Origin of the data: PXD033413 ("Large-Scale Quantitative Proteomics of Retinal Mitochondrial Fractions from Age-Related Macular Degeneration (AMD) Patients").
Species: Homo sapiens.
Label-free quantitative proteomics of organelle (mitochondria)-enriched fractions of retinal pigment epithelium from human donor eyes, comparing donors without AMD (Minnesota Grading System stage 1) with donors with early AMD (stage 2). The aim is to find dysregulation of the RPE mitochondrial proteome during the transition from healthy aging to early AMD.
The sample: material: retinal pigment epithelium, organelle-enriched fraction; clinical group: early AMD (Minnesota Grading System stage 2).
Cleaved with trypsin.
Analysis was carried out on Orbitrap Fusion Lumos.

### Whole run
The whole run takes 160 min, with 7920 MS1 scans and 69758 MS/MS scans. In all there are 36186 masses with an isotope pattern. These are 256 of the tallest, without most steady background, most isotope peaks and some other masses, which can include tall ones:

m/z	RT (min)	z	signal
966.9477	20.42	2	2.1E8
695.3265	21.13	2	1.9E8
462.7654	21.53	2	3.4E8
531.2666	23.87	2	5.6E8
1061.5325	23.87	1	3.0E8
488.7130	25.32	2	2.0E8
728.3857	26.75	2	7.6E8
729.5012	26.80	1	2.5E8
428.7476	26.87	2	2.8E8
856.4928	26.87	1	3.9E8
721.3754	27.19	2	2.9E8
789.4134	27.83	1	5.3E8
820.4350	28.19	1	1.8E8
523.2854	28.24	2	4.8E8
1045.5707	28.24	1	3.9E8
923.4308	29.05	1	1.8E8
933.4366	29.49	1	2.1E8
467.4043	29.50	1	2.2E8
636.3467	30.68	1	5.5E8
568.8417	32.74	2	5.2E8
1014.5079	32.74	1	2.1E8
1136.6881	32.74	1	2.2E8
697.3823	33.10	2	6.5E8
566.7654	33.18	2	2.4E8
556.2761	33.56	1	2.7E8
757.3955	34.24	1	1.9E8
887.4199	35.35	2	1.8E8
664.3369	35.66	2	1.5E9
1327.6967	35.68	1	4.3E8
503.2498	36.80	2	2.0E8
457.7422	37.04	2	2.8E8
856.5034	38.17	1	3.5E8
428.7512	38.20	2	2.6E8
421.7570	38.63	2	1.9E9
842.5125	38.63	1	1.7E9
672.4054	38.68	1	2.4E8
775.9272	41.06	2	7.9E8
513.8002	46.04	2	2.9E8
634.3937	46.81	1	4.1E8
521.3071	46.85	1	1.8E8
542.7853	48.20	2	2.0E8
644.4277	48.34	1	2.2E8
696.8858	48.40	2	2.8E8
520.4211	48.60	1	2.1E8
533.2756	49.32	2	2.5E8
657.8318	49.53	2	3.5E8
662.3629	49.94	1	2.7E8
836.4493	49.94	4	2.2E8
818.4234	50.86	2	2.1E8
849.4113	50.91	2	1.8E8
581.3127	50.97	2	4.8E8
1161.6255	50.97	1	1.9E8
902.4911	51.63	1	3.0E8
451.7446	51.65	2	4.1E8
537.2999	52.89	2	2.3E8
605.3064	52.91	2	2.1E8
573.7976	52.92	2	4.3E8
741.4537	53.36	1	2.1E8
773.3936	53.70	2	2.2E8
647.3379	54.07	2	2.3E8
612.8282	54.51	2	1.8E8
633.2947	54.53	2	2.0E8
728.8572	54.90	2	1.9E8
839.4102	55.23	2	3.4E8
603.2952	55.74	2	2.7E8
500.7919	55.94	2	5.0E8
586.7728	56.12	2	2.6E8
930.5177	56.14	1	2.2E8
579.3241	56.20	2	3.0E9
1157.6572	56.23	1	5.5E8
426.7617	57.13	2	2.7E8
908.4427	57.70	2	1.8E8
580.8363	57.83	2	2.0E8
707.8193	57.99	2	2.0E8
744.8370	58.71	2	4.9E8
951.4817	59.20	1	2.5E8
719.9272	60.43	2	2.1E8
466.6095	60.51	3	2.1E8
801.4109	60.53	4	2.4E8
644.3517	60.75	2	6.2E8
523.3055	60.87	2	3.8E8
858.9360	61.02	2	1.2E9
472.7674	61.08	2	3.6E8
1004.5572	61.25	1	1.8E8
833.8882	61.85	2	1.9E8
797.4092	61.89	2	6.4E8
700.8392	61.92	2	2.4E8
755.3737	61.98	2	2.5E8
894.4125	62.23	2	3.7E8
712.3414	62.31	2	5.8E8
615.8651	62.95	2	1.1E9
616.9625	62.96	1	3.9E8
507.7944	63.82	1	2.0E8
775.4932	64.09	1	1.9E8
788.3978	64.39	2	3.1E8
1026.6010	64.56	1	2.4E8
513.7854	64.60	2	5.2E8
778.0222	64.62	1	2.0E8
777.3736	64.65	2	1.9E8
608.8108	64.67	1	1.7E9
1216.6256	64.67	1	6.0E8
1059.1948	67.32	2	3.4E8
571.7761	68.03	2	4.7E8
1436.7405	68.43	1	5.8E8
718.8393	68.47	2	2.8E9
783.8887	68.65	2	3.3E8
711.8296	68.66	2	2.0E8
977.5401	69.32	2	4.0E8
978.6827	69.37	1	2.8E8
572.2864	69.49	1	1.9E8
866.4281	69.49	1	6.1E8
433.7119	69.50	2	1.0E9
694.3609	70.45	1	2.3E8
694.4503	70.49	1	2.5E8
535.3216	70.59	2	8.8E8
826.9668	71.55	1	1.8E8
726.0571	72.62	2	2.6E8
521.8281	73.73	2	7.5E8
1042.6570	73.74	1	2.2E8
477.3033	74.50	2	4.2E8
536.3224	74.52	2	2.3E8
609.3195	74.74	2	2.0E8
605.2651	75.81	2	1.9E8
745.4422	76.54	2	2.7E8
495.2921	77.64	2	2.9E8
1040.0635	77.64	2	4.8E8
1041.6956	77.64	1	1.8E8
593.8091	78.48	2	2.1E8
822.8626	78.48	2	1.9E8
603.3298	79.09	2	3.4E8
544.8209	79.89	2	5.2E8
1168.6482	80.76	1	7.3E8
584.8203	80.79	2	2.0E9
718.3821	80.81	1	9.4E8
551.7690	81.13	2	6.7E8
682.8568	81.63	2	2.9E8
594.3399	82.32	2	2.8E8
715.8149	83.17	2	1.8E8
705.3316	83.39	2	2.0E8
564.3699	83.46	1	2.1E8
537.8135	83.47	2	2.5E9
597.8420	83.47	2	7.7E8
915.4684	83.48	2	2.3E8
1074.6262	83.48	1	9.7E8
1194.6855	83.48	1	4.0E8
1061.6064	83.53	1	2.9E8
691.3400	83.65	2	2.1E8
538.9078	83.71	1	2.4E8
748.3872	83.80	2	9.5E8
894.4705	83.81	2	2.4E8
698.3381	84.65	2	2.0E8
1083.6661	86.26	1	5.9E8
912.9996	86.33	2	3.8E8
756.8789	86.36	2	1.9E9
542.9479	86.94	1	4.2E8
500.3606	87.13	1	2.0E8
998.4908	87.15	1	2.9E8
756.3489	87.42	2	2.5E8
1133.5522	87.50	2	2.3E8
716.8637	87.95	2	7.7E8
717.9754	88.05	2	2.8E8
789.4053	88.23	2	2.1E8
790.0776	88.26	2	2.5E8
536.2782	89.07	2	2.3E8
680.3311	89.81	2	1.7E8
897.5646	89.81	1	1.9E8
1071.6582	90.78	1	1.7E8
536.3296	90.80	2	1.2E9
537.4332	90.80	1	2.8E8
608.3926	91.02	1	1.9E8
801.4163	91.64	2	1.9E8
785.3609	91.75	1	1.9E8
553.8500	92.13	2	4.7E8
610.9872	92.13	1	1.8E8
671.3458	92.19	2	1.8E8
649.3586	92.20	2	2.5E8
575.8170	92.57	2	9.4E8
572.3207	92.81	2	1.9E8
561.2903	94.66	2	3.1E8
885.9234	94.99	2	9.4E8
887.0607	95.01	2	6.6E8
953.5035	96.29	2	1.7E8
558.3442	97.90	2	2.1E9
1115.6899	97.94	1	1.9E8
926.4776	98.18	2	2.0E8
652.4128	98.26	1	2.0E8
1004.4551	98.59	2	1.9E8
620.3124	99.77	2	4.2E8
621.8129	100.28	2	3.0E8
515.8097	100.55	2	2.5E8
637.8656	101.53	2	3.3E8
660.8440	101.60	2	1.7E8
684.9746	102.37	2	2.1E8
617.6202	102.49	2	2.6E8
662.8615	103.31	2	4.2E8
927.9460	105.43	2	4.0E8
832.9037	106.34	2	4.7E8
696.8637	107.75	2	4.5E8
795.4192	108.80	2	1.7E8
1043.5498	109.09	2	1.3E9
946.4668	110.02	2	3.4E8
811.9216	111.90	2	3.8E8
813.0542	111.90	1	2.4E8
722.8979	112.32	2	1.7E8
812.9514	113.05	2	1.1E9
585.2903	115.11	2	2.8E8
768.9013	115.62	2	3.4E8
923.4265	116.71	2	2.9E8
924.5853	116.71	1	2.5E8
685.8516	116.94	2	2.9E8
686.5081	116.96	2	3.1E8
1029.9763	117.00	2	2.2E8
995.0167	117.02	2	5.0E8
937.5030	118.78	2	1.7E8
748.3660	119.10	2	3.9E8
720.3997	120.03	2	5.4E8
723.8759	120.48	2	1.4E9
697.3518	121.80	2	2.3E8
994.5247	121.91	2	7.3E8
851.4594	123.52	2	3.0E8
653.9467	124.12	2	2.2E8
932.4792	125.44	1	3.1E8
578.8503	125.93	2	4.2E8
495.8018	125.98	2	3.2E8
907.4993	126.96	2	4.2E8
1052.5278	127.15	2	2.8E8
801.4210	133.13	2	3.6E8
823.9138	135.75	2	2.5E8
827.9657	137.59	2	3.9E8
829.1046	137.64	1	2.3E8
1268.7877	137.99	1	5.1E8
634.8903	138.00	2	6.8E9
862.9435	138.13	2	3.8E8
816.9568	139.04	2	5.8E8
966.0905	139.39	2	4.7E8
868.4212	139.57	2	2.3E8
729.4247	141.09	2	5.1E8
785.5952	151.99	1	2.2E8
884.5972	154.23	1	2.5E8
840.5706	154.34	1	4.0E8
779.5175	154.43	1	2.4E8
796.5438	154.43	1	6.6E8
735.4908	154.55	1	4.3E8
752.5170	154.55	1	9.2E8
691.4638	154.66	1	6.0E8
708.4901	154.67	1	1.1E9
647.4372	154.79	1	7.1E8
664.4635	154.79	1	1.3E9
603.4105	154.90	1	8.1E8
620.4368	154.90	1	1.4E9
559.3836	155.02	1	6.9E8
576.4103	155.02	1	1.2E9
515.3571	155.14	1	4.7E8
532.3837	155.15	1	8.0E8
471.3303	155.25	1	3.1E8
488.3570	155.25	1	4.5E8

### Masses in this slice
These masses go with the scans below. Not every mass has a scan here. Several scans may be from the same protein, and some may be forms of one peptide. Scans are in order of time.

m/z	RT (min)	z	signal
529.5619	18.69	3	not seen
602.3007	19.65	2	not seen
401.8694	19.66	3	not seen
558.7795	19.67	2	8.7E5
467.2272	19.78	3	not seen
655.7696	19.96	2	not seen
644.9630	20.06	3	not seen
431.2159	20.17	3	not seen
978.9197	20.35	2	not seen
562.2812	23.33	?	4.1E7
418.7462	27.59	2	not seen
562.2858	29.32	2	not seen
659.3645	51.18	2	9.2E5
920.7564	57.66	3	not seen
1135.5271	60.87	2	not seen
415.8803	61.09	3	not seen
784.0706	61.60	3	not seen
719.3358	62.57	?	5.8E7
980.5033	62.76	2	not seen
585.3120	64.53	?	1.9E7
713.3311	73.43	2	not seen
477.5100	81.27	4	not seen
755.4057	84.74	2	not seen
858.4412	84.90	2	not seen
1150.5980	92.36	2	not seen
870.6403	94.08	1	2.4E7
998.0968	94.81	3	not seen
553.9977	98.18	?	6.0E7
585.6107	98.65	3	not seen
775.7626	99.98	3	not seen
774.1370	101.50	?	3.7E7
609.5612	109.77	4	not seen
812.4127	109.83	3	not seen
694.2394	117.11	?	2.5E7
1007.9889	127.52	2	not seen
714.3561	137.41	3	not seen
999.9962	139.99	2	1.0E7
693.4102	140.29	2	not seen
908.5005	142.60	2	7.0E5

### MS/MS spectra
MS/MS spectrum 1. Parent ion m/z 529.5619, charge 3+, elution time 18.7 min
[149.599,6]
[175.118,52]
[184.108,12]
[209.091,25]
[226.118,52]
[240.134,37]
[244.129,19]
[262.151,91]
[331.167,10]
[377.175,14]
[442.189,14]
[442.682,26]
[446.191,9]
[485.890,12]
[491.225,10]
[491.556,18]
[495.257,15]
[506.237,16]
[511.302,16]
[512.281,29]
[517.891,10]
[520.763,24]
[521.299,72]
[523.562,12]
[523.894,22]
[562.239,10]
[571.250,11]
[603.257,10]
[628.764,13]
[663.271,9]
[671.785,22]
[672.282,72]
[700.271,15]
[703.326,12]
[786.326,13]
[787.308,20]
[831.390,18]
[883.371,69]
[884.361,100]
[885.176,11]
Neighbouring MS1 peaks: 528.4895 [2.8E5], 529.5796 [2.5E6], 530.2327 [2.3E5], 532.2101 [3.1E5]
What it could be:
1) NAEIEPDDYFMSR | more likely than not
Source protein: Nuclease EXOG, mitochondrial (EXOG, Q9Y2C4), if the peptide is right
Identified fragments:
ion	m/z
y1	175.118
y2	262.151
y5	703.326
b8	884.361
precursor-H2O^3+	523.562
precursor-NH3^3+	523.894

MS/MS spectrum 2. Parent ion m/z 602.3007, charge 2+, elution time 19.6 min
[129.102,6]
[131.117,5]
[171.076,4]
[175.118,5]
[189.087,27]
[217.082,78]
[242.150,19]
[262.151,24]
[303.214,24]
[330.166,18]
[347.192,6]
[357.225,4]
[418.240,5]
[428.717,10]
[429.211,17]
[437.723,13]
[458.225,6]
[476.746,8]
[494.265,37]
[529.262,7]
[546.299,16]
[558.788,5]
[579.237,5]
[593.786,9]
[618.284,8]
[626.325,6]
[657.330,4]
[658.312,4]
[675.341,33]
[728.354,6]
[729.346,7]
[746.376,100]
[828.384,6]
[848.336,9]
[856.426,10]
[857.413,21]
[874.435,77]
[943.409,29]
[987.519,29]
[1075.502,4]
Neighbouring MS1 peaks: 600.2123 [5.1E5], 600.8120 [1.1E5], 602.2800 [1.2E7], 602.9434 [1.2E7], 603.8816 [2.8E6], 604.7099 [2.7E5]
What it could be:
1) SEIQAEQDRK | almost certain
Source protein: MICOS complex subunit MIC60 (IMMT, Q16891)
Identified fragments:
ion	m/z
y2	303.214
y3	418.240
y4	546.299
y5	675.341
y6	746.376
y7	874.435
y7^2+	437.723
y8	987.519
y8^2+	494.265
y9^2+	558.788
b2	217.082
b3	330.166
b4	458.225
b5	529.262
y1-H2O	129.102
y5-H2O	657.330
y6-NH3	729.346
y7-H2O	856.426
y7-NH3	857.413
y7-H2O^2+	428.717
y7-NH3^2+	429.211
a2	189.087
precursor-NH3^2+	593.786
int IQ	242.150
Likely interfering peptide: ISRPGDSDDSR [z=2] - y1 175.118, y2 262.151, b3 357.225, y5 579.237, b6 626.325, b8 828.384, y8 848.336, b9 943.409

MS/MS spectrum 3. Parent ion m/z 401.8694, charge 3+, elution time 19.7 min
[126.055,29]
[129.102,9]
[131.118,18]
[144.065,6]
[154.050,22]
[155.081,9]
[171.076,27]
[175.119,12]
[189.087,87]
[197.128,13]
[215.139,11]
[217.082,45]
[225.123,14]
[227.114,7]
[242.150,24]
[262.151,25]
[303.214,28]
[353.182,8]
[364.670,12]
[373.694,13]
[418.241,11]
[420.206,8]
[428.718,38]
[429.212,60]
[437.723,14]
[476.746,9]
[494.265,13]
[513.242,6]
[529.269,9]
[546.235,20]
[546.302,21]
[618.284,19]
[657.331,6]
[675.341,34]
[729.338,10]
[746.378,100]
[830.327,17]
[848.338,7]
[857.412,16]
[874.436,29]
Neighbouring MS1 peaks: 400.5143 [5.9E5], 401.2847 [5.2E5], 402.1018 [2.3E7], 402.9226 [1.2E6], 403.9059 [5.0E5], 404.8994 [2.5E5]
The same neutral mass as scan 2, at another charge and at about the same time. Recurring here: that scan's y2, y3, y4, y5, y6, y7, y7^2+ and y8^2+.
What it could be:
1) SEIQAEQDRK | almost certain
Source protein: MICOS complex subunit MIC60 (IMMT, Q16891)
Identified fragments:
ion	m/z
y2	303.214
y3	418.241
y4	546.302
y5	675.341
y6	746.378
y6^2+	373.694
y7	874.436
y7^2+	437.723
y8^2+	494.265
b2	217.082
y1-H2O	129.102
y5-H2O	657.331
y7-NH3	857.412
y7-H2O^2+	428.718
y7-NH3^2+	429.212
a2	189.087
int IQ	242.150

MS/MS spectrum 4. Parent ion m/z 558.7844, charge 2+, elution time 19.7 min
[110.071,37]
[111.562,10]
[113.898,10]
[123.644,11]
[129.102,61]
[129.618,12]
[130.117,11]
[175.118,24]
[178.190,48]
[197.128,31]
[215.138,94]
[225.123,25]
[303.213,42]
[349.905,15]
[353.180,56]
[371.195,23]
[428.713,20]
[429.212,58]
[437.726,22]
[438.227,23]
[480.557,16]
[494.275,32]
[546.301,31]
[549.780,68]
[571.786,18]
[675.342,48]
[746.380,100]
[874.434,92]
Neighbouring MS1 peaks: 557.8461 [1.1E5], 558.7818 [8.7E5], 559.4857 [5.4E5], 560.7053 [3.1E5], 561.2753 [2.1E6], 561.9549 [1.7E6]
Against scan 3, this peptide measures about 87.03 Da lighter. The peaks in common include that scan's y2, y4, y5, y6, y7 and y7^2+.
What it could be:
1) EIQAEQDRK | almost certain
Source protein: MICOS complex subunit MIC60 (IMMT, Q16891)
Identified fragments:
ion	m/z
y2	303.213
y4	546.301
y5	675.342
y6	746.380
y7	874.434
y7^2+	437.726
b3	371.195
y1-H2O	129.102
y7-H2O^2+	428.713
y7-NH3^2+	429.212
b2-H2O	225.123
b3-H2O	353.180
a2	215.138
precursor-H2O^2+	549.780
y7^2+ isotope	438.227

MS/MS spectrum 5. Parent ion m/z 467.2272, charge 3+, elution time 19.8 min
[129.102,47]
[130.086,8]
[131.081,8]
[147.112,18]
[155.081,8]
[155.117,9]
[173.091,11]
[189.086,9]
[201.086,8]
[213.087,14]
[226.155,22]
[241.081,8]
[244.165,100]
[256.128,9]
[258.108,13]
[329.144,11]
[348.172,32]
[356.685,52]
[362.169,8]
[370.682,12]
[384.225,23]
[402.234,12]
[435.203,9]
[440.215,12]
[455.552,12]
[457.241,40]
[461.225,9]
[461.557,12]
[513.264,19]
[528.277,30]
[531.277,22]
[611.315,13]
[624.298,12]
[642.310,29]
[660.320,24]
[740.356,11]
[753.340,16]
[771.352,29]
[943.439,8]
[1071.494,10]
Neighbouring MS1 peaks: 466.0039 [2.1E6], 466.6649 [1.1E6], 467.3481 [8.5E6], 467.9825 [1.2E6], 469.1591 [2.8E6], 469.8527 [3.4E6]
What it could be:
1) KAEGAATE[-18.0106]EEGTPK | more likely than not
2) KAEGAATEE[-18.0106]EGTPK | less likely
3) KAEGAAT[-18.0106]EEEGTPK | less likely
These differ only in where the modification sits.
Source protein: Brain acid soluble protein 1 (BASP1, P80723)
Identified fragments (top candidate):
ion	m/z
y1	147.112
y2	244.165
y4	402.234
y5	531.277
y6	660.320
y7	771.352
y9	943.439
y11	1071.494
b5	457.241
b6	528.277
b8	740.356
b8^2+	370.682
b9^2+	435.203
y1-H2O	129.102
y1-NH3	130.086
y2-H2O	226.155
y4-H2O	384.225
y5-H2O	513.264
y6-H2O	642.310
y7-H2O	753.340
b5-NH3	440.215
b6-NH3^2+	256.128
b7-H2O	611.315
b8-NH3^2+	362.169
precursor-H2O^3+	461.225
precursor-NH3^3+	461.557
int AT-H2O	155.081
int AT	173.091
int AE	201.086
int TE[-18.0106]	213.087
int E[-18.0106]E	241.081
int AEG	258.108
int AEGA	329.144

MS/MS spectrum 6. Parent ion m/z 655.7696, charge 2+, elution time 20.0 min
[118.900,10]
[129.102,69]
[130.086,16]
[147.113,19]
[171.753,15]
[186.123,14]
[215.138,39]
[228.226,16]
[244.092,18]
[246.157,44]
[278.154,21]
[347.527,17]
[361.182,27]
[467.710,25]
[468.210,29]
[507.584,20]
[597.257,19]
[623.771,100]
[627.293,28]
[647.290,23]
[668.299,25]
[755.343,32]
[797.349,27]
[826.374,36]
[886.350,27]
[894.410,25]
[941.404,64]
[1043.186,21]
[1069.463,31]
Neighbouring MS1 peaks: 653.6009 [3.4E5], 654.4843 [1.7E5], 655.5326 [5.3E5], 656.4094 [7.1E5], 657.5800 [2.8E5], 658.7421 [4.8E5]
What it could be:
1) SSSDHEATAM[+15.9949]MK | more likely than not
2) SSSDHEATAMM[+15.9949]K | less likely
These differ only in where the modification sits.
Source protein: Outer mitochondrial transmembrane helix translocase (ATAD1, Q8NBU5)
Identified fragments (top candidate):
ion	m/z
y1	147.113
y2	278.154
y6	668.299
y7	797.349
y8^2+	467.710
b9	886.350
y1-H2O	129.102
y1-NH3	130.086
b3-H2O	244.092
precursor-CH4SO^2+	623.771
y8^2+ isotope	468.210

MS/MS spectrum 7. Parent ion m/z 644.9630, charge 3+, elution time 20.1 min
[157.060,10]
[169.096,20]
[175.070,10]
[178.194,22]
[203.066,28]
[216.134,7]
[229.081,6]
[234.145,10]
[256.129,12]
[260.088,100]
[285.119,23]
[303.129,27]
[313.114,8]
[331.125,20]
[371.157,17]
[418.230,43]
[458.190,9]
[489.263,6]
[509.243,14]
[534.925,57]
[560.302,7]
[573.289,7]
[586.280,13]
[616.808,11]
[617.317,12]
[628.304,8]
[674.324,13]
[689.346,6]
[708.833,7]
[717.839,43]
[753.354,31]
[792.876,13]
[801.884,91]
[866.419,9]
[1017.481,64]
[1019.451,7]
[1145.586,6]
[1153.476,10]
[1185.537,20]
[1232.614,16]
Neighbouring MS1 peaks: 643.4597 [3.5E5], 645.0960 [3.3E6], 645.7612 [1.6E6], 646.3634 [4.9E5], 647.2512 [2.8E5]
What it could be:
1) SDGAPASDSKPGSSEAAPSSK | almost certain
Source protein: Brain acid soluble protein 1 (BASP1, P80723)
Identified fragments:
ion	m/z
y2	234.145
y4	418.230
y5	489.263
y6	560.302
y7	689.346
y11	1017.481
y11^2+	509.243
y12	1145.586
y12^2+	573.289
y13	1232.614
y13^2+	616.808
y14^2+	674.324
y15^2+	717.839
y16^2+	753.354
y17^2+	801.884
b2	203.066
b3	260.088
b4	331.125
y2-H2O	216.134
y15-H2O^2+	708.833
y17-H2O^2+	792.876
b4-H2O	313.114
a2	175.070
a4	303.129
int AP	169.096
int PAS	256.129
int PASD	371.157
int PASDS	458.190
int PASDSK	586.280

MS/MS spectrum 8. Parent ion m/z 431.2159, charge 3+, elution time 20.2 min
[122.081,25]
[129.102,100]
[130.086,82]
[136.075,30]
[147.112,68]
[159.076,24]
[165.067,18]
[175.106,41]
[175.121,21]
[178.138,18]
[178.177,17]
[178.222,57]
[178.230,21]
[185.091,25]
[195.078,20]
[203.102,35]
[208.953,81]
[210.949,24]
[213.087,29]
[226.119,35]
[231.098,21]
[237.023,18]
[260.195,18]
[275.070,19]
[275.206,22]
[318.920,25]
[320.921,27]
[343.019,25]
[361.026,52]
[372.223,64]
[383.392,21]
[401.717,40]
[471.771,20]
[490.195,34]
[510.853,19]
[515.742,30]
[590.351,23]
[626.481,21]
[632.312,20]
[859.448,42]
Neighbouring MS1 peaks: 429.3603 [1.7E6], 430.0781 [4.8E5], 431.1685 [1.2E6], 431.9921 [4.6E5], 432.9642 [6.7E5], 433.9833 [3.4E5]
What it could be:
1) TTETGPDSEVKK | almost certain
Source protein: Band 4.1-like protein 1 (EPB41L1, Q9H4G0)
Identified fragments:
ion	m/z
y1	147.112
y2	275.206
y5	590.351
y7^2+	401.717
y8	859.448
b2	203.102
y1-H2O	129.102
y1-NH3	130.086
b2-H2O	185.091
a2	175.106

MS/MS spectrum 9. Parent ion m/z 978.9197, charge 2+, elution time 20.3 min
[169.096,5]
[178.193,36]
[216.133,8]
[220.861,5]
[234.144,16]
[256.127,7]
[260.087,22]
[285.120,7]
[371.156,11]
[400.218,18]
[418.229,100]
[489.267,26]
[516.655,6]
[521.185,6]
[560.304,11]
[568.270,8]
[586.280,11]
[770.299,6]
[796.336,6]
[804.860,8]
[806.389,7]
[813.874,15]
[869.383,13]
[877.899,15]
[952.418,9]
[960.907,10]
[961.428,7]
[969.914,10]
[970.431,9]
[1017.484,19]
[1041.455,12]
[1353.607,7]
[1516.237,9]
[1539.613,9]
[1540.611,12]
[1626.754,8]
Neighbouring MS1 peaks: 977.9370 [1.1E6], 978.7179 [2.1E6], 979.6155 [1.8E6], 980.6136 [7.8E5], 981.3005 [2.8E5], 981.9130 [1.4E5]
What it could be:
1) SDGAPASDSKPGSSEAAPSSK + an aluminium ion in place of three protons (+23.958 Da) (site open) | about even
Source protein: Brain acid soluble protein 1 (BASP1, P80723), if the peptide is right
Identified fragments:
ion	m/z
y2	234.144
y4	418.229
y5	489.267
y6	560.304
y11	1017.484
y19^2+	877.899
b3	260.087
b17	1539.613
y2-H2O	216.133
y4-H2O	400.218
y17-H2O^2+	804.860
y19-NH3^2+	869.383
precursor-H2O^2+	969.914
int AP	169.096
int PAS	256.127
b17 isotope	1540.611

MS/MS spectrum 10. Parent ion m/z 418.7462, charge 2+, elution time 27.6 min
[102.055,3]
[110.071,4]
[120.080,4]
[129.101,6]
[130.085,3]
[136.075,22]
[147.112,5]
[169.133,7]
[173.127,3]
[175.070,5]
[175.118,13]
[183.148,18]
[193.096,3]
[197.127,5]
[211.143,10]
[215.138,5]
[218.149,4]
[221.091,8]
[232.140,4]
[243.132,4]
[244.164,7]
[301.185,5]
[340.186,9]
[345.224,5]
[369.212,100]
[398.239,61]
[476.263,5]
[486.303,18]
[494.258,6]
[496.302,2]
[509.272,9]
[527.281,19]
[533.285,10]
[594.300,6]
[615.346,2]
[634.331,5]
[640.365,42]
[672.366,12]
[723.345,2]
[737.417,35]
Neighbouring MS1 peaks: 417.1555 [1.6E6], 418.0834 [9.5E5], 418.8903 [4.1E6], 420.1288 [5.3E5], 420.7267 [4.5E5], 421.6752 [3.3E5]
What it could be:
1) VPLEPGPK | almost certain
Source protein: Vasorin (VASN, Q6EMK4)
Identified fragments:
ion	m/z
y1	147.112
y2	244.164
y3	301.185
y4	398.239
y5	527.281
y6	640.365
y7	737.417
y7^2+	369.212
b2	197.127
y1-H2O	129.101
y1-NH3	130.085
y5-H2O	509.272
b7-H2O	672.366
a2	169.133
int PL-CO	183.148
int PL	211.143
int LE-CO	215.138
int LE	243.132
int PLE	340.186
int PLEPG	494.258
immonium E	102.055

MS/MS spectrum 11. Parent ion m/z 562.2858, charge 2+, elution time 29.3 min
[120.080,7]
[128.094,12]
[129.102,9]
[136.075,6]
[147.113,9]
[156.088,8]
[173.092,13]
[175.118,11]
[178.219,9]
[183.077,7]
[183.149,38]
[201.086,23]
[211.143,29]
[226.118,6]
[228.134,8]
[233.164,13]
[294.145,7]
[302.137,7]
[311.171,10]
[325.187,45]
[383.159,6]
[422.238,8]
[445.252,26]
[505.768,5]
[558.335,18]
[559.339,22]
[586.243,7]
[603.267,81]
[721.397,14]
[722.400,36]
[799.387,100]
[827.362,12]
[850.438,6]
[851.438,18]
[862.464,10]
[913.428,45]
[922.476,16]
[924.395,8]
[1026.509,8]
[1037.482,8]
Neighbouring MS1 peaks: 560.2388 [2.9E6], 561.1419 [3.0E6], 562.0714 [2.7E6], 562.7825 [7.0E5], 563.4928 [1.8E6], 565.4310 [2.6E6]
What it could be:
1) PLNPVPGC[+57.0215]NR | almost certain
Source protein: Cation-independent mannose-6-phosphate receptor (IGF2R, P11717)
Identified fragments:
ion	m/z
y1	175.118
y5	603.267
y5^2+	302.137
y7	799.387
y8	913.428
y9	1026.509
b2	211.143
b3	325.187
b4	422.238
y5-NH3	586.243
a2	183.149
int LN	228.134
int NPV	311.171

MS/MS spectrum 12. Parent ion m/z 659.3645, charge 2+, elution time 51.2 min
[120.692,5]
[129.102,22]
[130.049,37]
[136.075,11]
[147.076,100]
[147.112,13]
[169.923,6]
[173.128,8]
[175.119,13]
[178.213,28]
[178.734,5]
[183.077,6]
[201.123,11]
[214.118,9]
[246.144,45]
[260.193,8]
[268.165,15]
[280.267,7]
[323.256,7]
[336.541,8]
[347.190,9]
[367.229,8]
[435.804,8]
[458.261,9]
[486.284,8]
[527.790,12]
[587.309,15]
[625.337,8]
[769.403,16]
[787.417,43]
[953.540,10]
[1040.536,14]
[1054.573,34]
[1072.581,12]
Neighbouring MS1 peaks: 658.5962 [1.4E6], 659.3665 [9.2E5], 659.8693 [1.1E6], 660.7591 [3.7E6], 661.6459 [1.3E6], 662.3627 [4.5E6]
What it could be:
1) LSKEETVLATVQ | almost certain
Source protein: Dolichyl-diphosphooligosaccharide--protein glycosyltransferase subunit 2 (RPN2, P04844)
Identified fragments:
ion	m/z
y1	147.076
y2	246.144
y3	347.190
b2	201.123
b4	458.261
b5	587.309
b7	787.417
b10	1072.581
y1-NH3	130.049
b7-H2O	769.403
b9-H2O	953.540
b10-H2O	1054.573
b10-H2O^2+	527.790
a2	173.128

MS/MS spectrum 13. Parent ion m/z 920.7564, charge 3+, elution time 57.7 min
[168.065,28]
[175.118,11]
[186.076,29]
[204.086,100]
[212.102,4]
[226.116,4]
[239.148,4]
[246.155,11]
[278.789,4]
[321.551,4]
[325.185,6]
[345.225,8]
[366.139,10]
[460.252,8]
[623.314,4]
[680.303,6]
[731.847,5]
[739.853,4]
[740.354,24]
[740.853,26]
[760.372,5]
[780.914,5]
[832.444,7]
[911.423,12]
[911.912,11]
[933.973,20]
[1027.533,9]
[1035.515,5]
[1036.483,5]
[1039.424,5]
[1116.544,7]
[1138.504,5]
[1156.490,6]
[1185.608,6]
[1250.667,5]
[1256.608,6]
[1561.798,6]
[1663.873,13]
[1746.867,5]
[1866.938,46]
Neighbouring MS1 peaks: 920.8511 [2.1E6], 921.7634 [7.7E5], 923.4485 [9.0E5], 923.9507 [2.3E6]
What it could be: unassigned

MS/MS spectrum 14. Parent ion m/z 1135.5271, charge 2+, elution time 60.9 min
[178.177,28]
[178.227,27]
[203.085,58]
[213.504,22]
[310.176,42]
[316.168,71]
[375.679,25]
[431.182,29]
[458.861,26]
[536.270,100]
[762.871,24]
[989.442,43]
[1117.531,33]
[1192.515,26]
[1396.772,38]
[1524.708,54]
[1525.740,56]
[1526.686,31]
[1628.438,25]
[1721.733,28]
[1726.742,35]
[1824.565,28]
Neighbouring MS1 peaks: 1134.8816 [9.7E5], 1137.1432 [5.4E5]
What it could be:
1) MAIVESDPEEENYKVPEYK | highly likely
Source protein: Intermembrane lipid transfer protein VPS13A (VPS13A, Q96RL7)
Identified fragments:
ion	m/z
y2	310.176
y4	536.270
y12	1524.708
y12^2+	762.871
b2	203.085
b3	316.168

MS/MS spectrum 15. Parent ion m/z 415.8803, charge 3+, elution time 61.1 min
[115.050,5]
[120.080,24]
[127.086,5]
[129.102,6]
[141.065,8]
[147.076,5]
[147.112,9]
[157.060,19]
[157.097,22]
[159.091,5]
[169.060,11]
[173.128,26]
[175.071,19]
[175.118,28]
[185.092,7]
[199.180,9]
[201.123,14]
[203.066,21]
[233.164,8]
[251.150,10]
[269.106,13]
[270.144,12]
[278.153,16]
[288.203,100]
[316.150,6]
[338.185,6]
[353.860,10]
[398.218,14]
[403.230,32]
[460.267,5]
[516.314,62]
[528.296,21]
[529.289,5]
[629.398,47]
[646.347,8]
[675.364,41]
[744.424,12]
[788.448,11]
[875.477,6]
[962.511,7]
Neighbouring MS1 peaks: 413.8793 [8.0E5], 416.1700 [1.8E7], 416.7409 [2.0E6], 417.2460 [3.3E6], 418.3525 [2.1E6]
What it could be:
1) EGPSSLFIHMK | almost certain
Source protein: Transmembrane protein 72 (TMEM72, A0PK05)
Identified fragments:
ion	m/z
y1	147.112
y2	278.153
y4	528.296
y5	675.364
y5^2+	338.185
y6	788.448
y7	875.477
y8	962.511
y9^3+	353.860
y1-H2O	129.102
b2-H2O	169.060
int FIH	398.218
immonium F	120.080
Likely interfering peptide: SDILDLR [z=2] - y1 175.118, b2 203.066, y2 288.203, b3 316.150, y3 403.230, y4 516.314, y5 629.398, y6 744.424

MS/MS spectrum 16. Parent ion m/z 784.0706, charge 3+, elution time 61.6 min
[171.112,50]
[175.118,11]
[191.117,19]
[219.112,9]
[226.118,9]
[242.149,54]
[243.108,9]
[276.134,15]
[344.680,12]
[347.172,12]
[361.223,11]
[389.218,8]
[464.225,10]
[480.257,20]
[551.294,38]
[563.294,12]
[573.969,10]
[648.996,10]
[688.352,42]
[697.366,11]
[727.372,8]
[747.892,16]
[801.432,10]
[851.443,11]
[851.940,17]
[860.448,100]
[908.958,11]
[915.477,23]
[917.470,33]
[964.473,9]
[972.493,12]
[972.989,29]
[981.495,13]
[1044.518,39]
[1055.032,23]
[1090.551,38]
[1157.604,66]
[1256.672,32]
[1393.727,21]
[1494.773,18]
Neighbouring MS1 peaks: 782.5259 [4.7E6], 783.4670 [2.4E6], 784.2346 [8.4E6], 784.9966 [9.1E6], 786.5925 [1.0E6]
What it could be:
1) AVAFQNPQTHVIENLHAAAYR | almost certain
Source protein: Cytochrome b-c1 complex subunit 2, mitochondrial (UQCRC2, P22695)
Identified fragments:
ion	m/z
y1	175.118
y4	480.257
y5	551.294
y6	688.352
y6^2+	344.680
y7	801.432
y8	915.477
y9	1044.518
y10	1157.604
y11	1256.672
y12	1393.727
y12^2+	697.366
y13	1494.773
y13^2+	747.892
y15^2+	860.448
y16^2+	917.470
y17^2+	981.495
y18^2+	1055.032
y19^2+	1090.551
y19^3+	727.372
b2	171.112
b3	242.149
b4	389.218
y15-H2O^2+	851.443
y15-NH3^2+	851.940
y16-NH3^2+	908.958
y17-H2O^2+	972.493
y17-NH3^2+	972.989
a4	361.223
int AF-CO	191.117
int AF	219.112
int PQ	226.118
int QN	243.108
int FQ	276.134
int AFQ	347.172
int PQTH	464.225
int PQTHV	563.294

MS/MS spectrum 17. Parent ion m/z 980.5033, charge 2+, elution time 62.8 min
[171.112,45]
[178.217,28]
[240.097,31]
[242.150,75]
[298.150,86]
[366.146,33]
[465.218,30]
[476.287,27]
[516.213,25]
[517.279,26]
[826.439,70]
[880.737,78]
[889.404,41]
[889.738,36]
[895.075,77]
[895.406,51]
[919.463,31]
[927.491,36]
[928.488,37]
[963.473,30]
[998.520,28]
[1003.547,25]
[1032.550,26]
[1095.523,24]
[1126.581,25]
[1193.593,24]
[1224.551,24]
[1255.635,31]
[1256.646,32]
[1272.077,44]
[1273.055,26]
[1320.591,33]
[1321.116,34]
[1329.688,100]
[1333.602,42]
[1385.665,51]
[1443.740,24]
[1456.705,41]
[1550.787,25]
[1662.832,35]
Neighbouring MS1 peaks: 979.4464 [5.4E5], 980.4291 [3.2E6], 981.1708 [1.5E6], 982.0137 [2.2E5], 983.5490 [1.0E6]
Against scan 16, the neutral mass is about 390.20 Da lighter. Shared peaks include that scan's b2 and b3. Shifted by that mass: that scan's y6 to 298.150 (y3 here), y12 to 1003.547 (y9 here).
What it could be:
1) AVAFQNPQTHVIENLHAA | highly likely
Source protein: Cytochrome b-c1 complex subunit 2, mitochondrial (UQCRC2, P22695)
Identified fragments:
ion	m/z
y3	298.150
y9	1003.547
y12	1329.688
y13	1443.740
b2	171.112
b3	242.150
b5	517.279
b11	1193.593
b15	1662.832

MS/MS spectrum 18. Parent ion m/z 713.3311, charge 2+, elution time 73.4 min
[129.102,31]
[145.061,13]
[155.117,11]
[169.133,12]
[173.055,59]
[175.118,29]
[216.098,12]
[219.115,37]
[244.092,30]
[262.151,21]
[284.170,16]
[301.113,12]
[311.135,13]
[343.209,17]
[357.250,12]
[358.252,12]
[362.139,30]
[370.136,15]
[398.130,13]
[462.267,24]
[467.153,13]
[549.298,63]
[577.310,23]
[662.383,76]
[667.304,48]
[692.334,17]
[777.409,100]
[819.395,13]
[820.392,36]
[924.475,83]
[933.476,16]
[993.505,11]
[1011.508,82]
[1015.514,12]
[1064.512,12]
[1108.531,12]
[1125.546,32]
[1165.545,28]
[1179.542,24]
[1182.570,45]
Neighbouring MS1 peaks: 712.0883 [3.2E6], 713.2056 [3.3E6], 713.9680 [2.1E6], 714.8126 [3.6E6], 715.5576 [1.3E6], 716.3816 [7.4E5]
What it could be:
1) DGAGNSFDLSSLSR | almost certain
Source protein: Cation-independent mannose-6-phosphate receptor (IGF2R, P11717)
Identified fragments:
ion	m/z
y1	175.118
y2	262.151
y4	462.267
y5	549.298
y6	662.383
y7	777.409
y8	924.475
y9	1011.508
y10	1125.546
y11	1182.570
b2	173.055
b3	244.092
b4	301.113
y9-H2O	993.505
y10-NH3	1108.531
y11-NH3	1165.545
b5-NH3	398.130
a2	145.061
a3	216.098

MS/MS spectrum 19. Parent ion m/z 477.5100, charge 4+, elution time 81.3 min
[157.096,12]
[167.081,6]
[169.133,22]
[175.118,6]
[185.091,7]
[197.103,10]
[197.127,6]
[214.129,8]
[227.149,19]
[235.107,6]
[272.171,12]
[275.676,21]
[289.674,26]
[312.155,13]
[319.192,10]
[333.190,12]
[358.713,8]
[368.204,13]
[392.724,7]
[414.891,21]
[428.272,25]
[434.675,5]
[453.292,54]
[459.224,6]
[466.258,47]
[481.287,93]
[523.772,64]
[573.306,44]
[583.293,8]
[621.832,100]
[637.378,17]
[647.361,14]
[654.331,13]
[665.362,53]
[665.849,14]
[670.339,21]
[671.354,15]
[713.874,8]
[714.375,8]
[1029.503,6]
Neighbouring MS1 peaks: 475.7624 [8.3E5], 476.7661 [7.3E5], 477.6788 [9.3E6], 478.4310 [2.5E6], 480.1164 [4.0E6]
What it could be:
1) GRPGLPSPVDFLAGDRPR | almost certain
Source protein: Receptor for retinol uptake STRA6 (STRA6, Q9BX79)
Identified fragments:
ion	m/z
y1	175.118
y2	272.171
y3	428.272
y6	671.354
y7^2+	392.724
y8^2+	466.258
y9^2+	523.772
y10^2+	573.306
y11^2+	621.832
y11^3+	414.891
y13^2+	713.874
b2	214.129
b4	368.204
b5	481.287
b6^2+	289.674
b7^2+	333.190
y5-NH3	583.293
y6-NH3	654.331
y9-NH3	1029.503
b2-NH3	197.103
b7-H2O	647.361
a5	453.292
int PS-CO	157.096
int PS-H2O	167.081
int PV-CO	169.133
int PS	185.091
int PV	197.127
int PVD	312.155
int PVDF	459.224
y13^2+ isotope	714.375

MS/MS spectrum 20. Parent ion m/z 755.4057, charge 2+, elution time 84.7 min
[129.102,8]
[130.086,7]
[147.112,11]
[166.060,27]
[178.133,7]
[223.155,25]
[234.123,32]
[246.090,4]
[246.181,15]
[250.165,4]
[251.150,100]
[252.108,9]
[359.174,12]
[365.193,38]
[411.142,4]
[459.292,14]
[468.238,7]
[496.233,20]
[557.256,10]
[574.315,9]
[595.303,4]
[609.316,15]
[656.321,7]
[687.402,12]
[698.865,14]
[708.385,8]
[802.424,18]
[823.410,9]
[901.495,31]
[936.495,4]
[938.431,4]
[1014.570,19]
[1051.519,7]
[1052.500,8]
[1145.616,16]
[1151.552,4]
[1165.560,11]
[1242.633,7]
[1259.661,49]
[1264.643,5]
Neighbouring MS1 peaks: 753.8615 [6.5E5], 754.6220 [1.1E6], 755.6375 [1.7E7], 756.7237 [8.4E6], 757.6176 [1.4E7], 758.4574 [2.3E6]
What it could be:
1) LHNMIVDLDNVVK | almost certain
Source protein: MICOS complex subunit MIC60 (IMMT, Q16891)
Identified fragments:
ion	m/z
y1	147.112
y2	246.181
y4	459.292
y5	574.315
y6	687.402
y7	802.424
y8	901.495
y9	1014.570
y10	1145.616
y11	1259.661
y12^2+	698.865
b2	251.150
b3	365.193
b4	496.233
b5	609.316
b6	708.385
b7	823.410
b8	936.495
b9	1051.519
b10	1165.560
b11	1264.643
y1-H2O	129.102
y1-NH3	130.086
y11-NH3	1242.633
a2	223.155
a4	468.238
int NM	246.090
int HN	252.108
int NMI	359.174

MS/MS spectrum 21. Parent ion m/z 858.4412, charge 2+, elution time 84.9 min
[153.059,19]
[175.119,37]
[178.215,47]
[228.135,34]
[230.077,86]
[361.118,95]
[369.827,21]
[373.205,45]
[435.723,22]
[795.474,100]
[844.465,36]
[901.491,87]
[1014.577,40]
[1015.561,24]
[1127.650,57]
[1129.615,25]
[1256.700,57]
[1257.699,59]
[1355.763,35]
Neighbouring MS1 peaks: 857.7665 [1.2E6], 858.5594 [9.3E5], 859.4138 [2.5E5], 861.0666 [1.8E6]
What it could be:
1) NDMVELLGPRPFAEK | almost certain
Source protein: Mitochondrial inner membrane m-AAA protease component AFG3L2 (AFG3L2, Q9Y4W6)
Identified fragments:
ion	m/z
y7	844.465
y8	901.491
y9	1014.577
y10	1127.650
y11	1256.700
y12	1355.763
b2	230.077
b3	361.118
y11 isotope	1257.699

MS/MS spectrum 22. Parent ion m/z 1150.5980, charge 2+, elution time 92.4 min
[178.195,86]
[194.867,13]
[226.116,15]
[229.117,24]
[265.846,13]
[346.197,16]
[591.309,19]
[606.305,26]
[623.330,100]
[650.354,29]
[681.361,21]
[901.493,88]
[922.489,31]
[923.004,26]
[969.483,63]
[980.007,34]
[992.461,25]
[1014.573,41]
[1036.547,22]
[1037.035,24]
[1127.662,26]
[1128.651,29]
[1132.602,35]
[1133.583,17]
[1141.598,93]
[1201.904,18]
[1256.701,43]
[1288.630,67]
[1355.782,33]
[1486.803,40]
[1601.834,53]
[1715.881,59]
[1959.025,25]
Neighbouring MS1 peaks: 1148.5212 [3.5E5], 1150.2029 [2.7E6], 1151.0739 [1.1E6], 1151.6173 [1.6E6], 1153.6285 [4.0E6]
Compared with scan 21, this peptide measures about 584.31 Da heavier. Shared peaks include scan 21's y8, y9, y10, y11 and y12.
What it could be:
1) EVLDKNDMVELLGPRPFAEK | almost certain
Source protein: Mitochondrial inner membrane m-AAA protease component AFG3L2 (AFG3L2, Q9Y4W6)
Identified fragments:
ion	m/z
y5	591.309
y8	901.493
y9	1014.573
y10	1127.662
y11	1256.701
y12	1355.782
y13	1486.803
y14	1601.834
y15	1715.881
y16^2+	922.489
y17	1959.025
y17^2+	980.007
y18^2+	1036.547
b2	229.117
b6-H2O	681.361
precursor-H2O^2+	1141.598

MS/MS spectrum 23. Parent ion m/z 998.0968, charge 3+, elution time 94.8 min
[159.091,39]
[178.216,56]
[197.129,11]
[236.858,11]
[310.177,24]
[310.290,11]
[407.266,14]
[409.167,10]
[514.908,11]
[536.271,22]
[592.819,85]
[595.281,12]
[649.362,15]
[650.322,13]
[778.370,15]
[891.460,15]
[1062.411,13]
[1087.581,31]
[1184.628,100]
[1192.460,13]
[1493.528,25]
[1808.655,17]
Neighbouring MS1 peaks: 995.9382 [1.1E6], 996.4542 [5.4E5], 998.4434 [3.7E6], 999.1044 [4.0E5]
What it could be:
1) KPEDW[+15.9949]DEEM[+15.9949]DGEWEPPVIQNPEYK | less likely
2) KP[+15.9949]EDWDEEM[+15.9949]DGEWEPPVIQNPEYK | less likely
These differ only in where the modification sits.
Source protein: Calreticulin (CALR, P27797), if the peptide is right
Identified fragments (top candidate):
ion	m/z
y2	310.177
y4	536.271
y5	650.322
y6	778.370
y7	891.460
y9	1087.581
y10	1184.628
y10^2+	592.819
b9	1192.460
b12	1493.528
b14	1808.655
int PV	197.129
int PPVI	407.266
immonium W	159.091

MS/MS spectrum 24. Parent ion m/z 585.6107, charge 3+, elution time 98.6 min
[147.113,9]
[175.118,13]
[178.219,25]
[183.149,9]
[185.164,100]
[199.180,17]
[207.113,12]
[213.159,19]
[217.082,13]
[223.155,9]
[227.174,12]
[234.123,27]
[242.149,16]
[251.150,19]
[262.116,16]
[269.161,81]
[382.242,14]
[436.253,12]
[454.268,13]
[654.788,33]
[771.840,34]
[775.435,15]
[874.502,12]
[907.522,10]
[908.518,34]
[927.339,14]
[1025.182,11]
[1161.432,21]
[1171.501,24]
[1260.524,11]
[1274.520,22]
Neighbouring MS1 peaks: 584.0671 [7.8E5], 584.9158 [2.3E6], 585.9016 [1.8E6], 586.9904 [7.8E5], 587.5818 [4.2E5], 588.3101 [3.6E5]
What it could be:
1) LVSFHDDSDEDLLHI | highly likely
Source protein: Cation-independent mannose-6-phosphate receptor (IGF2R, P11717)
Identified fragments:
ion	m/z
y2	269.161
y3	382.242
y10	1171.501
y11^2+	654.788
y13^2+	771.840
b2	213.159
b11	1260.524
y2-H2O	251.150
a2	185.164
int LL-CO	199.180
int LL	227.174

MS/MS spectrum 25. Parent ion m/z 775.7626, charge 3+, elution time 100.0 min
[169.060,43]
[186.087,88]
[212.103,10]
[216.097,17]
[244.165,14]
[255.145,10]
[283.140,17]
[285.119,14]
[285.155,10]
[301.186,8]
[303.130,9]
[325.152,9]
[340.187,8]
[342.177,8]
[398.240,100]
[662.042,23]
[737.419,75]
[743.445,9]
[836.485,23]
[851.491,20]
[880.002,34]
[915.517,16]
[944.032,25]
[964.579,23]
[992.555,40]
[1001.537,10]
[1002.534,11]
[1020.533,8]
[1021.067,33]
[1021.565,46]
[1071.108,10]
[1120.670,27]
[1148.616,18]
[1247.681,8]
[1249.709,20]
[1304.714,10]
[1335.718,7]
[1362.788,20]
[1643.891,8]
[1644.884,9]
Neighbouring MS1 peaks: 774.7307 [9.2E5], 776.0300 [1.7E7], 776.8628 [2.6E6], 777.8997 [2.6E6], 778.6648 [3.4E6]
Relative to scan 10, this peptide measures about 1488.79 Da heavier. Shared peaks include scan 10's y2, y3, y4 and y7.
What it could be:
1) GQVGPGAGPLELEGVKVPLEPGPK | almost certain
Source protein: Vasorin (VASN, Q6EMK4)
Identified fragments:
ion	m/z
y2	244.165
y3	301.186
y4	398.240
y7	737.419
y8	836.485
y9	964.579
y11	1120.670
y12	1249.709
y13	1362.788
y16^2+	851.491
y17^2+	880.002
y18^2+	915.517
y19^2+	944.032
y20^2+	992.555
y21^2+	1021.067
b2	186.087
b3	285.155
b4	342.177
b2-NH3	169.060
b4-NH3	325.152
int GPG	212.103
int GPGA	283.140
int PLE	340.187
y21^2+ isotope	1021.565

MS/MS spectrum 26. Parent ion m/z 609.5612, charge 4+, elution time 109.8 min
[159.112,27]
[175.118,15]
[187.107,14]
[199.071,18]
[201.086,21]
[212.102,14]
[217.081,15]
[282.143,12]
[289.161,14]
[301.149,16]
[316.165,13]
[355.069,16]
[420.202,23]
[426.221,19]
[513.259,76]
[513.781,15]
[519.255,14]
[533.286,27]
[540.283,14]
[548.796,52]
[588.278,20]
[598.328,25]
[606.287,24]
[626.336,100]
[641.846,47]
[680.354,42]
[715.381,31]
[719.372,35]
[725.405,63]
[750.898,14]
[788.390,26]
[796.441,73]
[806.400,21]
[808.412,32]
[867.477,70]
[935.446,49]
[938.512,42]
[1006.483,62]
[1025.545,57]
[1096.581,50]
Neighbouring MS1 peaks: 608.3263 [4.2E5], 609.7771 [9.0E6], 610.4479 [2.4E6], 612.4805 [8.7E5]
What it could be:
1) KNFESLSEAFSVASAAAVLSHNR | almost certain
Source protein: Dolichyl-diphosphooligosaccharide--protein glycosyltransferase subunit 2 (RPN2, P04844)
Identified fragments:
ion	m/z
y1	175.118
y2	289.161
y3	426.221
y5	626.336
y6	725.405
y7	796.441
y8	867.477
y9	938.512
y10	1025.545
y11	1096.581
y11^2+	548.796
y12^2+	598.328
y13^2+	641.846
y14^2+	715.381
y15^2+	750.898
b4	519.255
b5	606.287
b6	719.372
b7	806.400
b8	935.446
b9	1006.483
y11-NH3^2+	540.283
b5-H2O	588.278
b7-H2O	788.390
int SV-CO	159.112
int SV	187.107
int ES-H2O	199.071
int EA	201.086
int ES	217.081
int ASAA	301.149

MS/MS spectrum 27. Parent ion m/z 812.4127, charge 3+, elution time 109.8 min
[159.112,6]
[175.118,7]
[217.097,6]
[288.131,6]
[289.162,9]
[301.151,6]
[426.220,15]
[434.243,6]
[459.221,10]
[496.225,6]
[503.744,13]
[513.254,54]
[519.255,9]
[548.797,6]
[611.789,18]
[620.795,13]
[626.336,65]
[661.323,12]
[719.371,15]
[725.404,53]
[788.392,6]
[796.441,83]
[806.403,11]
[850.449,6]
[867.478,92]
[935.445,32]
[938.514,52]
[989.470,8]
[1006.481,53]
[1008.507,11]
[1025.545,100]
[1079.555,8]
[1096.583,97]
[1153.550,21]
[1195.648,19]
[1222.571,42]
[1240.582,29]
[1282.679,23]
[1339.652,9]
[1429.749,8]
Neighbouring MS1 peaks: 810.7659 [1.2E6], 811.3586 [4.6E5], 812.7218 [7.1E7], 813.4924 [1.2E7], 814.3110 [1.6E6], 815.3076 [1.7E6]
The same neutral mass as scan 26, at another charge and at about the same time. The peaks in common include scan 26's y5, y6, y7, y8, y9, y10, y11 and y11^2+.
What it could be:
1) KNFESLSEAFSVASAAAVLSHNR | almost certain
Source protein: Dolichyl-diphosphooligosaccharide--protein glycosyltransferase subunit 2 (RPN2, P04844)
Identified fragments:
ion	m/z
y1	175.118
y2	289.162
y3	426.220
y4	513.254
y5	626.336
y6	725.404
y7	796.441
y8	867.478
y8^2+	434.243
y9	938.514
y10	1025.545
y11	1096.583
y11^2+	548.797
y12	1195.648
y13	1282.679
y14	1429.749
b4	519.255
b6	719.371
b7	806.403
b8	935.445
b9	1006.481
b9^2+	503.744
b10	1153.550
b11	1240.582
b11^2+	620.795
b12	1339.652
y4-NH3	496.225
y8-NH3	850.449
y11-NH3	1079.555
b7-H2O	788.392
b8-H2O^2+	459.221
b11-H2O	1222.571
b11-H2O^2+	611.789
b12-H2O^2+	661.323
int ASAA	301.151

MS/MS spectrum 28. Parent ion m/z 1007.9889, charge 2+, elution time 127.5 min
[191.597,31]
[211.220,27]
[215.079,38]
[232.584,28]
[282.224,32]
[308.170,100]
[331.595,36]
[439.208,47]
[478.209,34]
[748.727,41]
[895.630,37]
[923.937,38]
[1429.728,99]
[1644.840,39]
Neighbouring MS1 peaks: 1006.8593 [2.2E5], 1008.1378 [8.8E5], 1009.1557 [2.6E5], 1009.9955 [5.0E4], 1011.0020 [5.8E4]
What it could be:
1) VAHMM[+15.9949]PDILLALTDDMGR | about even
Source protein: Lecithin retinol acyltransferase (LRAT, O95237), if the peptide is right
Identified fragments:
ion	m/z
y4	478.209
y13	1429.728
b3	308.170
b4	439.208

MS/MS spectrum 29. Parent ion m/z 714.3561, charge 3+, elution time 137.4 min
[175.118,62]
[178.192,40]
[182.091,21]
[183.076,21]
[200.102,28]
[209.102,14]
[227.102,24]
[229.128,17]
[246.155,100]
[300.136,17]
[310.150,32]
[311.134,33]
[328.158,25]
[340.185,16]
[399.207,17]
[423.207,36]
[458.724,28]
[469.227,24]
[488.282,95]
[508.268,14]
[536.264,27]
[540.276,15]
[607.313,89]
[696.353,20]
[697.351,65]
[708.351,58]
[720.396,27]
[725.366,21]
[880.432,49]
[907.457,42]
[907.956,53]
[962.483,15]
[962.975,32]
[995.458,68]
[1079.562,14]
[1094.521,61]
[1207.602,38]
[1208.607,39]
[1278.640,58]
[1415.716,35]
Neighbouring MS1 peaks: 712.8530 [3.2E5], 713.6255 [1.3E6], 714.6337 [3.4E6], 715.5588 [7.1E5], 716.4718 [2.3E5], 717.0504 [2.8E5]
What it could be:
1) QAQPAMVHALVDC[+57.0215]LGEFVR | almost certain
Source protein: Bcl-2-related ovarian killer protein (BOK, Q9UMX3)
Identified fragments:
ion	m/z
y1	175.118
y5	607.313
y6	720.396
y7	880.432
y8	995.458
y9	1094.521
y10	1207.602
y11	1278.640
y12	1415.716
y12^2+	708.351
y16^2+	907.457
b2	200.102
b3	328.158
y17-H2O^2+	962.483
y17-NH3^2+	962.975
b2-H2O	182.091
b2-NH3	183.076
b3-H2O	310.150
b3-NH3	311.134
b8-H2O^2+	423.207
b9-H2O^2+	458.724
int HA	209.102
int PAM	300.136
int PAMVH	536.264
y16^2+ isotope	907.956
y10 isotope	1208.607

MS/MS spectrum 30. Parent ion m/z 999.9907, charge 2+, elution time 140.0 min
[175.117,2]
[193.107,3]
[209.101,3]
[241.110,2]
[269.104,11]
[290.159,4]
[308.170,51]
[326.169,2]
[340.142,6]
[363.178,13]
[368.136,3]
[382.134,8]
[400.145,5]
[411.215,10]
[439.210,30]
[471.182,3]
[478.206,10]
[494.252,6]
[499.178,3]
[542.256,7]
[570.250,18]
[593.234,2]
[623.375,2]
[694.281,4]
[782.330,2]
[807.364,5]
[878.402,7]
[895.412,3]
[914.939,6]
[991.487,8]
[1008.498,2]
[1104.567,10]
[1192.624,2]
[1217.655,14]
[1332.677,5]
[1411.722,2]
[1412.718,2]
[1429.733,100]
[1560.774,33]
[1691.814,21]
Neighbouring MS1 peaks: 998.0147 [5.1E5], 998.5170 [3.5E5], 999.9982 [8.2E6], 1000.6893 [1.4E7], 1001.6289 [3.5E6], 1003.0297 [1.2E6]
What it could be:
1) VAHMMPDILLALTDDMGR | almost certain
Source protein: Lecithin retinol acyltransferase (LRAT, O95237)
Identified fragments:
ion	m/z
y1	175.117
y3	363.178
y4	478.206
y5	593.234
y6	694.281
y7	807.364
y8	878.402
y9	991.487
y10	1104.567
y11	1217.655
y12	1332.677
y13	1429.733
y14	1560.774
y15	1691.814
y16^2+	914.939
b3	308.170
b4	439.210
b5	570.250
b7	782.330
b8	895.412
b9	1008.498
b11	1192.624
y13-H2O	1411.722
y13-NH3	1412.718
b3-H2O	290.159
a4	411.215
a5	542.256
int AH	209.101
int HM-CO	241.110
int HM	269.104
int PDI	326.169
int AHM	340.142
int HMM	400.145
int AHMM	471.182
int PDILLA	623.375

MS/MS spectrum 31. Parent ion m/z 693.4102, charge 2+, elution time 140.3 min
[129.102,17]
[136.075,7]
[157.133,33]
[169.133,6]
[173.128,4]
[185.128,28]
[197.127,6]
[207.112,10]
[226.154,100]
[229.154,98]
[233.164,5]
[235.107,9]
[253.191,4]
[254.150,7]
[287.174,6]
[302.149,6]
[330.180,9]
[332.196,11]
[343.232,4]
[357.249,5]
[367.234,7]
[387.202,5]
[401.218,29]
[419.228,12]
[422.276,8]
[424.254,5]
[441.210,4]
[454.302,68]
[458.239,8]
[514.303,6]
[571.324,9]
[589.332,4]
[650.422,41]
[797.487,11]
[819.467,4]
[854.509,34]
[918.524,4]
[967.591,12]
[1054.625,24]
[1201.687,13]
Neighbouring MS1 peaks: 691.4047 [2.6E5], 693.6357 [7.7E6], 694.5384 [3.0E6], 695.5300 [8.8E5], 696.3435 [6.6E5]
What it could be:
1) ALFSIGFPVPKPI | almost certain
Source protein: Acyl-CoA dehydrogenase family member 11 (ACAD11, Q709F0)
Identified fragments:
ion	m/z
y2	229.154
y3	357.249
y4	454.302
y6	650.422
y7	797.487
y8	854.509
y9	967.591
y10	1054.625
y11	1201.687
b2	185.128
b3	332.196
b4	419.228
b6	589.332
b4-H2O	401.218
b5-H2O	514.303
b6-H2O	571.324
a2	157.133
int PV-CO	169.133
int PV	197.127
int FS-CO	207.112
int PK	226.154
int FS	235.107
int GFP	302.149
int PVPK	422.276

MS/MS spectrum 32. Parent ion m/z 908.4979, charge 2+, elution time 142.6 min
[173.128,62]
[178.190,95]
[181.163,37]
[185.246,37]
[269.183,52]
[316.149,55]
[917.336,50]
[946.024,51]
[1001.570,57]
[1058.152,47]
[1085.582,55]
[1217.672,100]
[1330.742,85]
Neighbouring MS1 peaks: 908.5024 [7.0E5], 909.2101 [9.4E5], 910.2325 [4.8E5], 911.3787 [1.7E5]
What it could be:
1) SLDGLLESDLTDLAILK | highly likely
Source protein: FAD-dependent oxidoreductase domain-containing protein 2 (FOXRED2, Q8IWF2)
Identified fragments:
ion	m/z
y9	1001.570
y11	1217.672
y12	1330.742
b3	316.149
a2	173.128

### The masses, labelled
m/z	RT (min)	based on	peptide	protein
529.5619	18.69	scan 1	NAEIEPDDYFMSR (uncertain)	EXOG, if the peptide is right
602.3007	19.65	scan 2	SEIQAEQDRK	IMMT
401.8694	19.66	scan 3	SEIQAEQDRK	IMMT
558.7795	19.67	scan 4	EIQAEQDRK	IMMT
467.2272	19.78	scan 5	KAEGAATE[-18.0106]EEGTPK (site uncertain)	BASP1
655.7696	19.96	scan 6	SSSDHEATAM[+15.9949]MK (site uncertain)	ATAD1
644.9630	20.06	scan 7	SDGAPASDSKPGSSEAAPSSK	BASP1
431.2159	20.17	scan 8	TTETGPDSEVKK	EPB41L1
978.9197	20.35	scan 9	SDGAPASDSKPGSSEAAPSSK with an aluminium ion in place of three protons (+23.958 Da) (unlocalised) (only a guess)	BASP1, if the peptide is right
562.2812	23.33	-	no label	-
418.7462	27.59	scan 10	VPLEPGPK	VASN
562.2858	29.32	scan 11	PLNPVPGC[+57.0215]NR	IGF2R
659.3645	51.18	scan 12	LSKEETVLATVQ	RPN2
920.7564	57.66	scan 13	no label	-
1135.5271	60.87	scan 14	MAIVESDPEEENYKVPEYK	VPS13A
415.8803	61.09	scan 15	EGPSSLFIHMK	TMEM72
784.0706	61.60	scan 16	AVAFQNPQTHVIENLHAAAYR	UQCRC2
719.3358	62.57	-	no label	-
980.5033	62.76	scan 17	AVAFQNPQTHVIENLHAA	UQCRC2
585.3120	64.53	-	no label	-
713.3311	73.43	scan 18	DGAGNSFDLSSLSR	IGF2R
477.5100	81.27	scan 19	GRPGLPSPVDFLAGDRPR	STRA6
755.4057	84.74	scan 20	LHNMIVDLDNVVK	IMMT
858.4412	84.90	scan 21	NDMVELLGPRPFAEK	AFG3L2
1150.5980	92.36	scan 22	EVLDKNDMVELLGPRPFAEK	AFG3L2
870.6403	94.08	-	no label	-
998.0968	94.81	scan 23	KPEDW[+15.9949]DEEM[+15.9949]DGEWEPPVIQNPEYK (only a guess)	CALR, if the peptide is right
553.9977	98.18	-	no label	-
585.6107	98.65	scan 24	LVSFHDDSDEDLLHI	IGF2R
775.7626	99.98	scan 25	GQVGPGAGPLELEGVKVPLEPGPK	VASN
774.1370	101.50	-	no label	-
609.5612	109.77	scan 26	KNFESLSEAFSVASAAAVLSHNR	RPN2
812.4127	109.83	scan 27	KNFESLSEAFSVASAAAVLSHNR	RPN2
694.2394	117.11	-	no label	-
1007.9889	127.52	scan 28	VAHMM[+15.9949]PDILLALTDDMGR (uncertain)	LRAT, if the peptide is right
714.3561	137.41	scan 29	QAQPAMVHALVDC[+57.0215]LGEFVR	BOK
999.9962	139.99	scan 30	VAHMMPDILLALTDDMGR	LRAT
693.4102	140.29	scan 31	ALFSIGFPVPKPI	ACAD11
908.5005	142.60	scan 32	SLDGLLESDLTDLAILK	FOXRED2

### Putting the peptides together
- Scans 2, 3, 4 and 20: 3 peptides of MICOS complex subunit MIC60 (IMMT, Q16891). These scans cover residues 331-343 and 458-467 of its 758 residues.
- Scans 5 and 7: 2 peptides of Brain acid soluble protein 1 (BASP1, P80723). These scans cover residues 25-38 and 164-184 of its 227 residues. Scan 9 may belong here too.
- Scans 10 and 25: 2 peptides of Vasorin (VASN, Q6EMK4). These scans cover residues 613-636 of its 673 residues.
- Scans 11, 18 and 24: 3 peptides of Cation-independent mannose-6-phosphate receptor (IGF2R, P11717). These scans cover residues 816-825, 1373-1386 and 2477-2491 of its 2491 residues.
- Scans 12, 26 and 27: 2 peptides of Dolichyl-diphosphooligosaccharide--protein glycosyltransferase subunit 2 (RPN2, P04844). These scans cover residues 152-163 and 244-266 of its 631 residues.
- Scans 16 and 17: 2 peptides of Cytochrome b-c1 complex subunit 2, mitochondrial (UQCRC2, P22695). These scans cover residues 163-183 of its 453 residues.
- Scans 21 and 22: 2 peptides of Mitochondrial inner membrane m-AAA protease component AFG3L2 (AFG3L2, Q9Y4W6). These scans cover residues 734-753 of its 797 residues.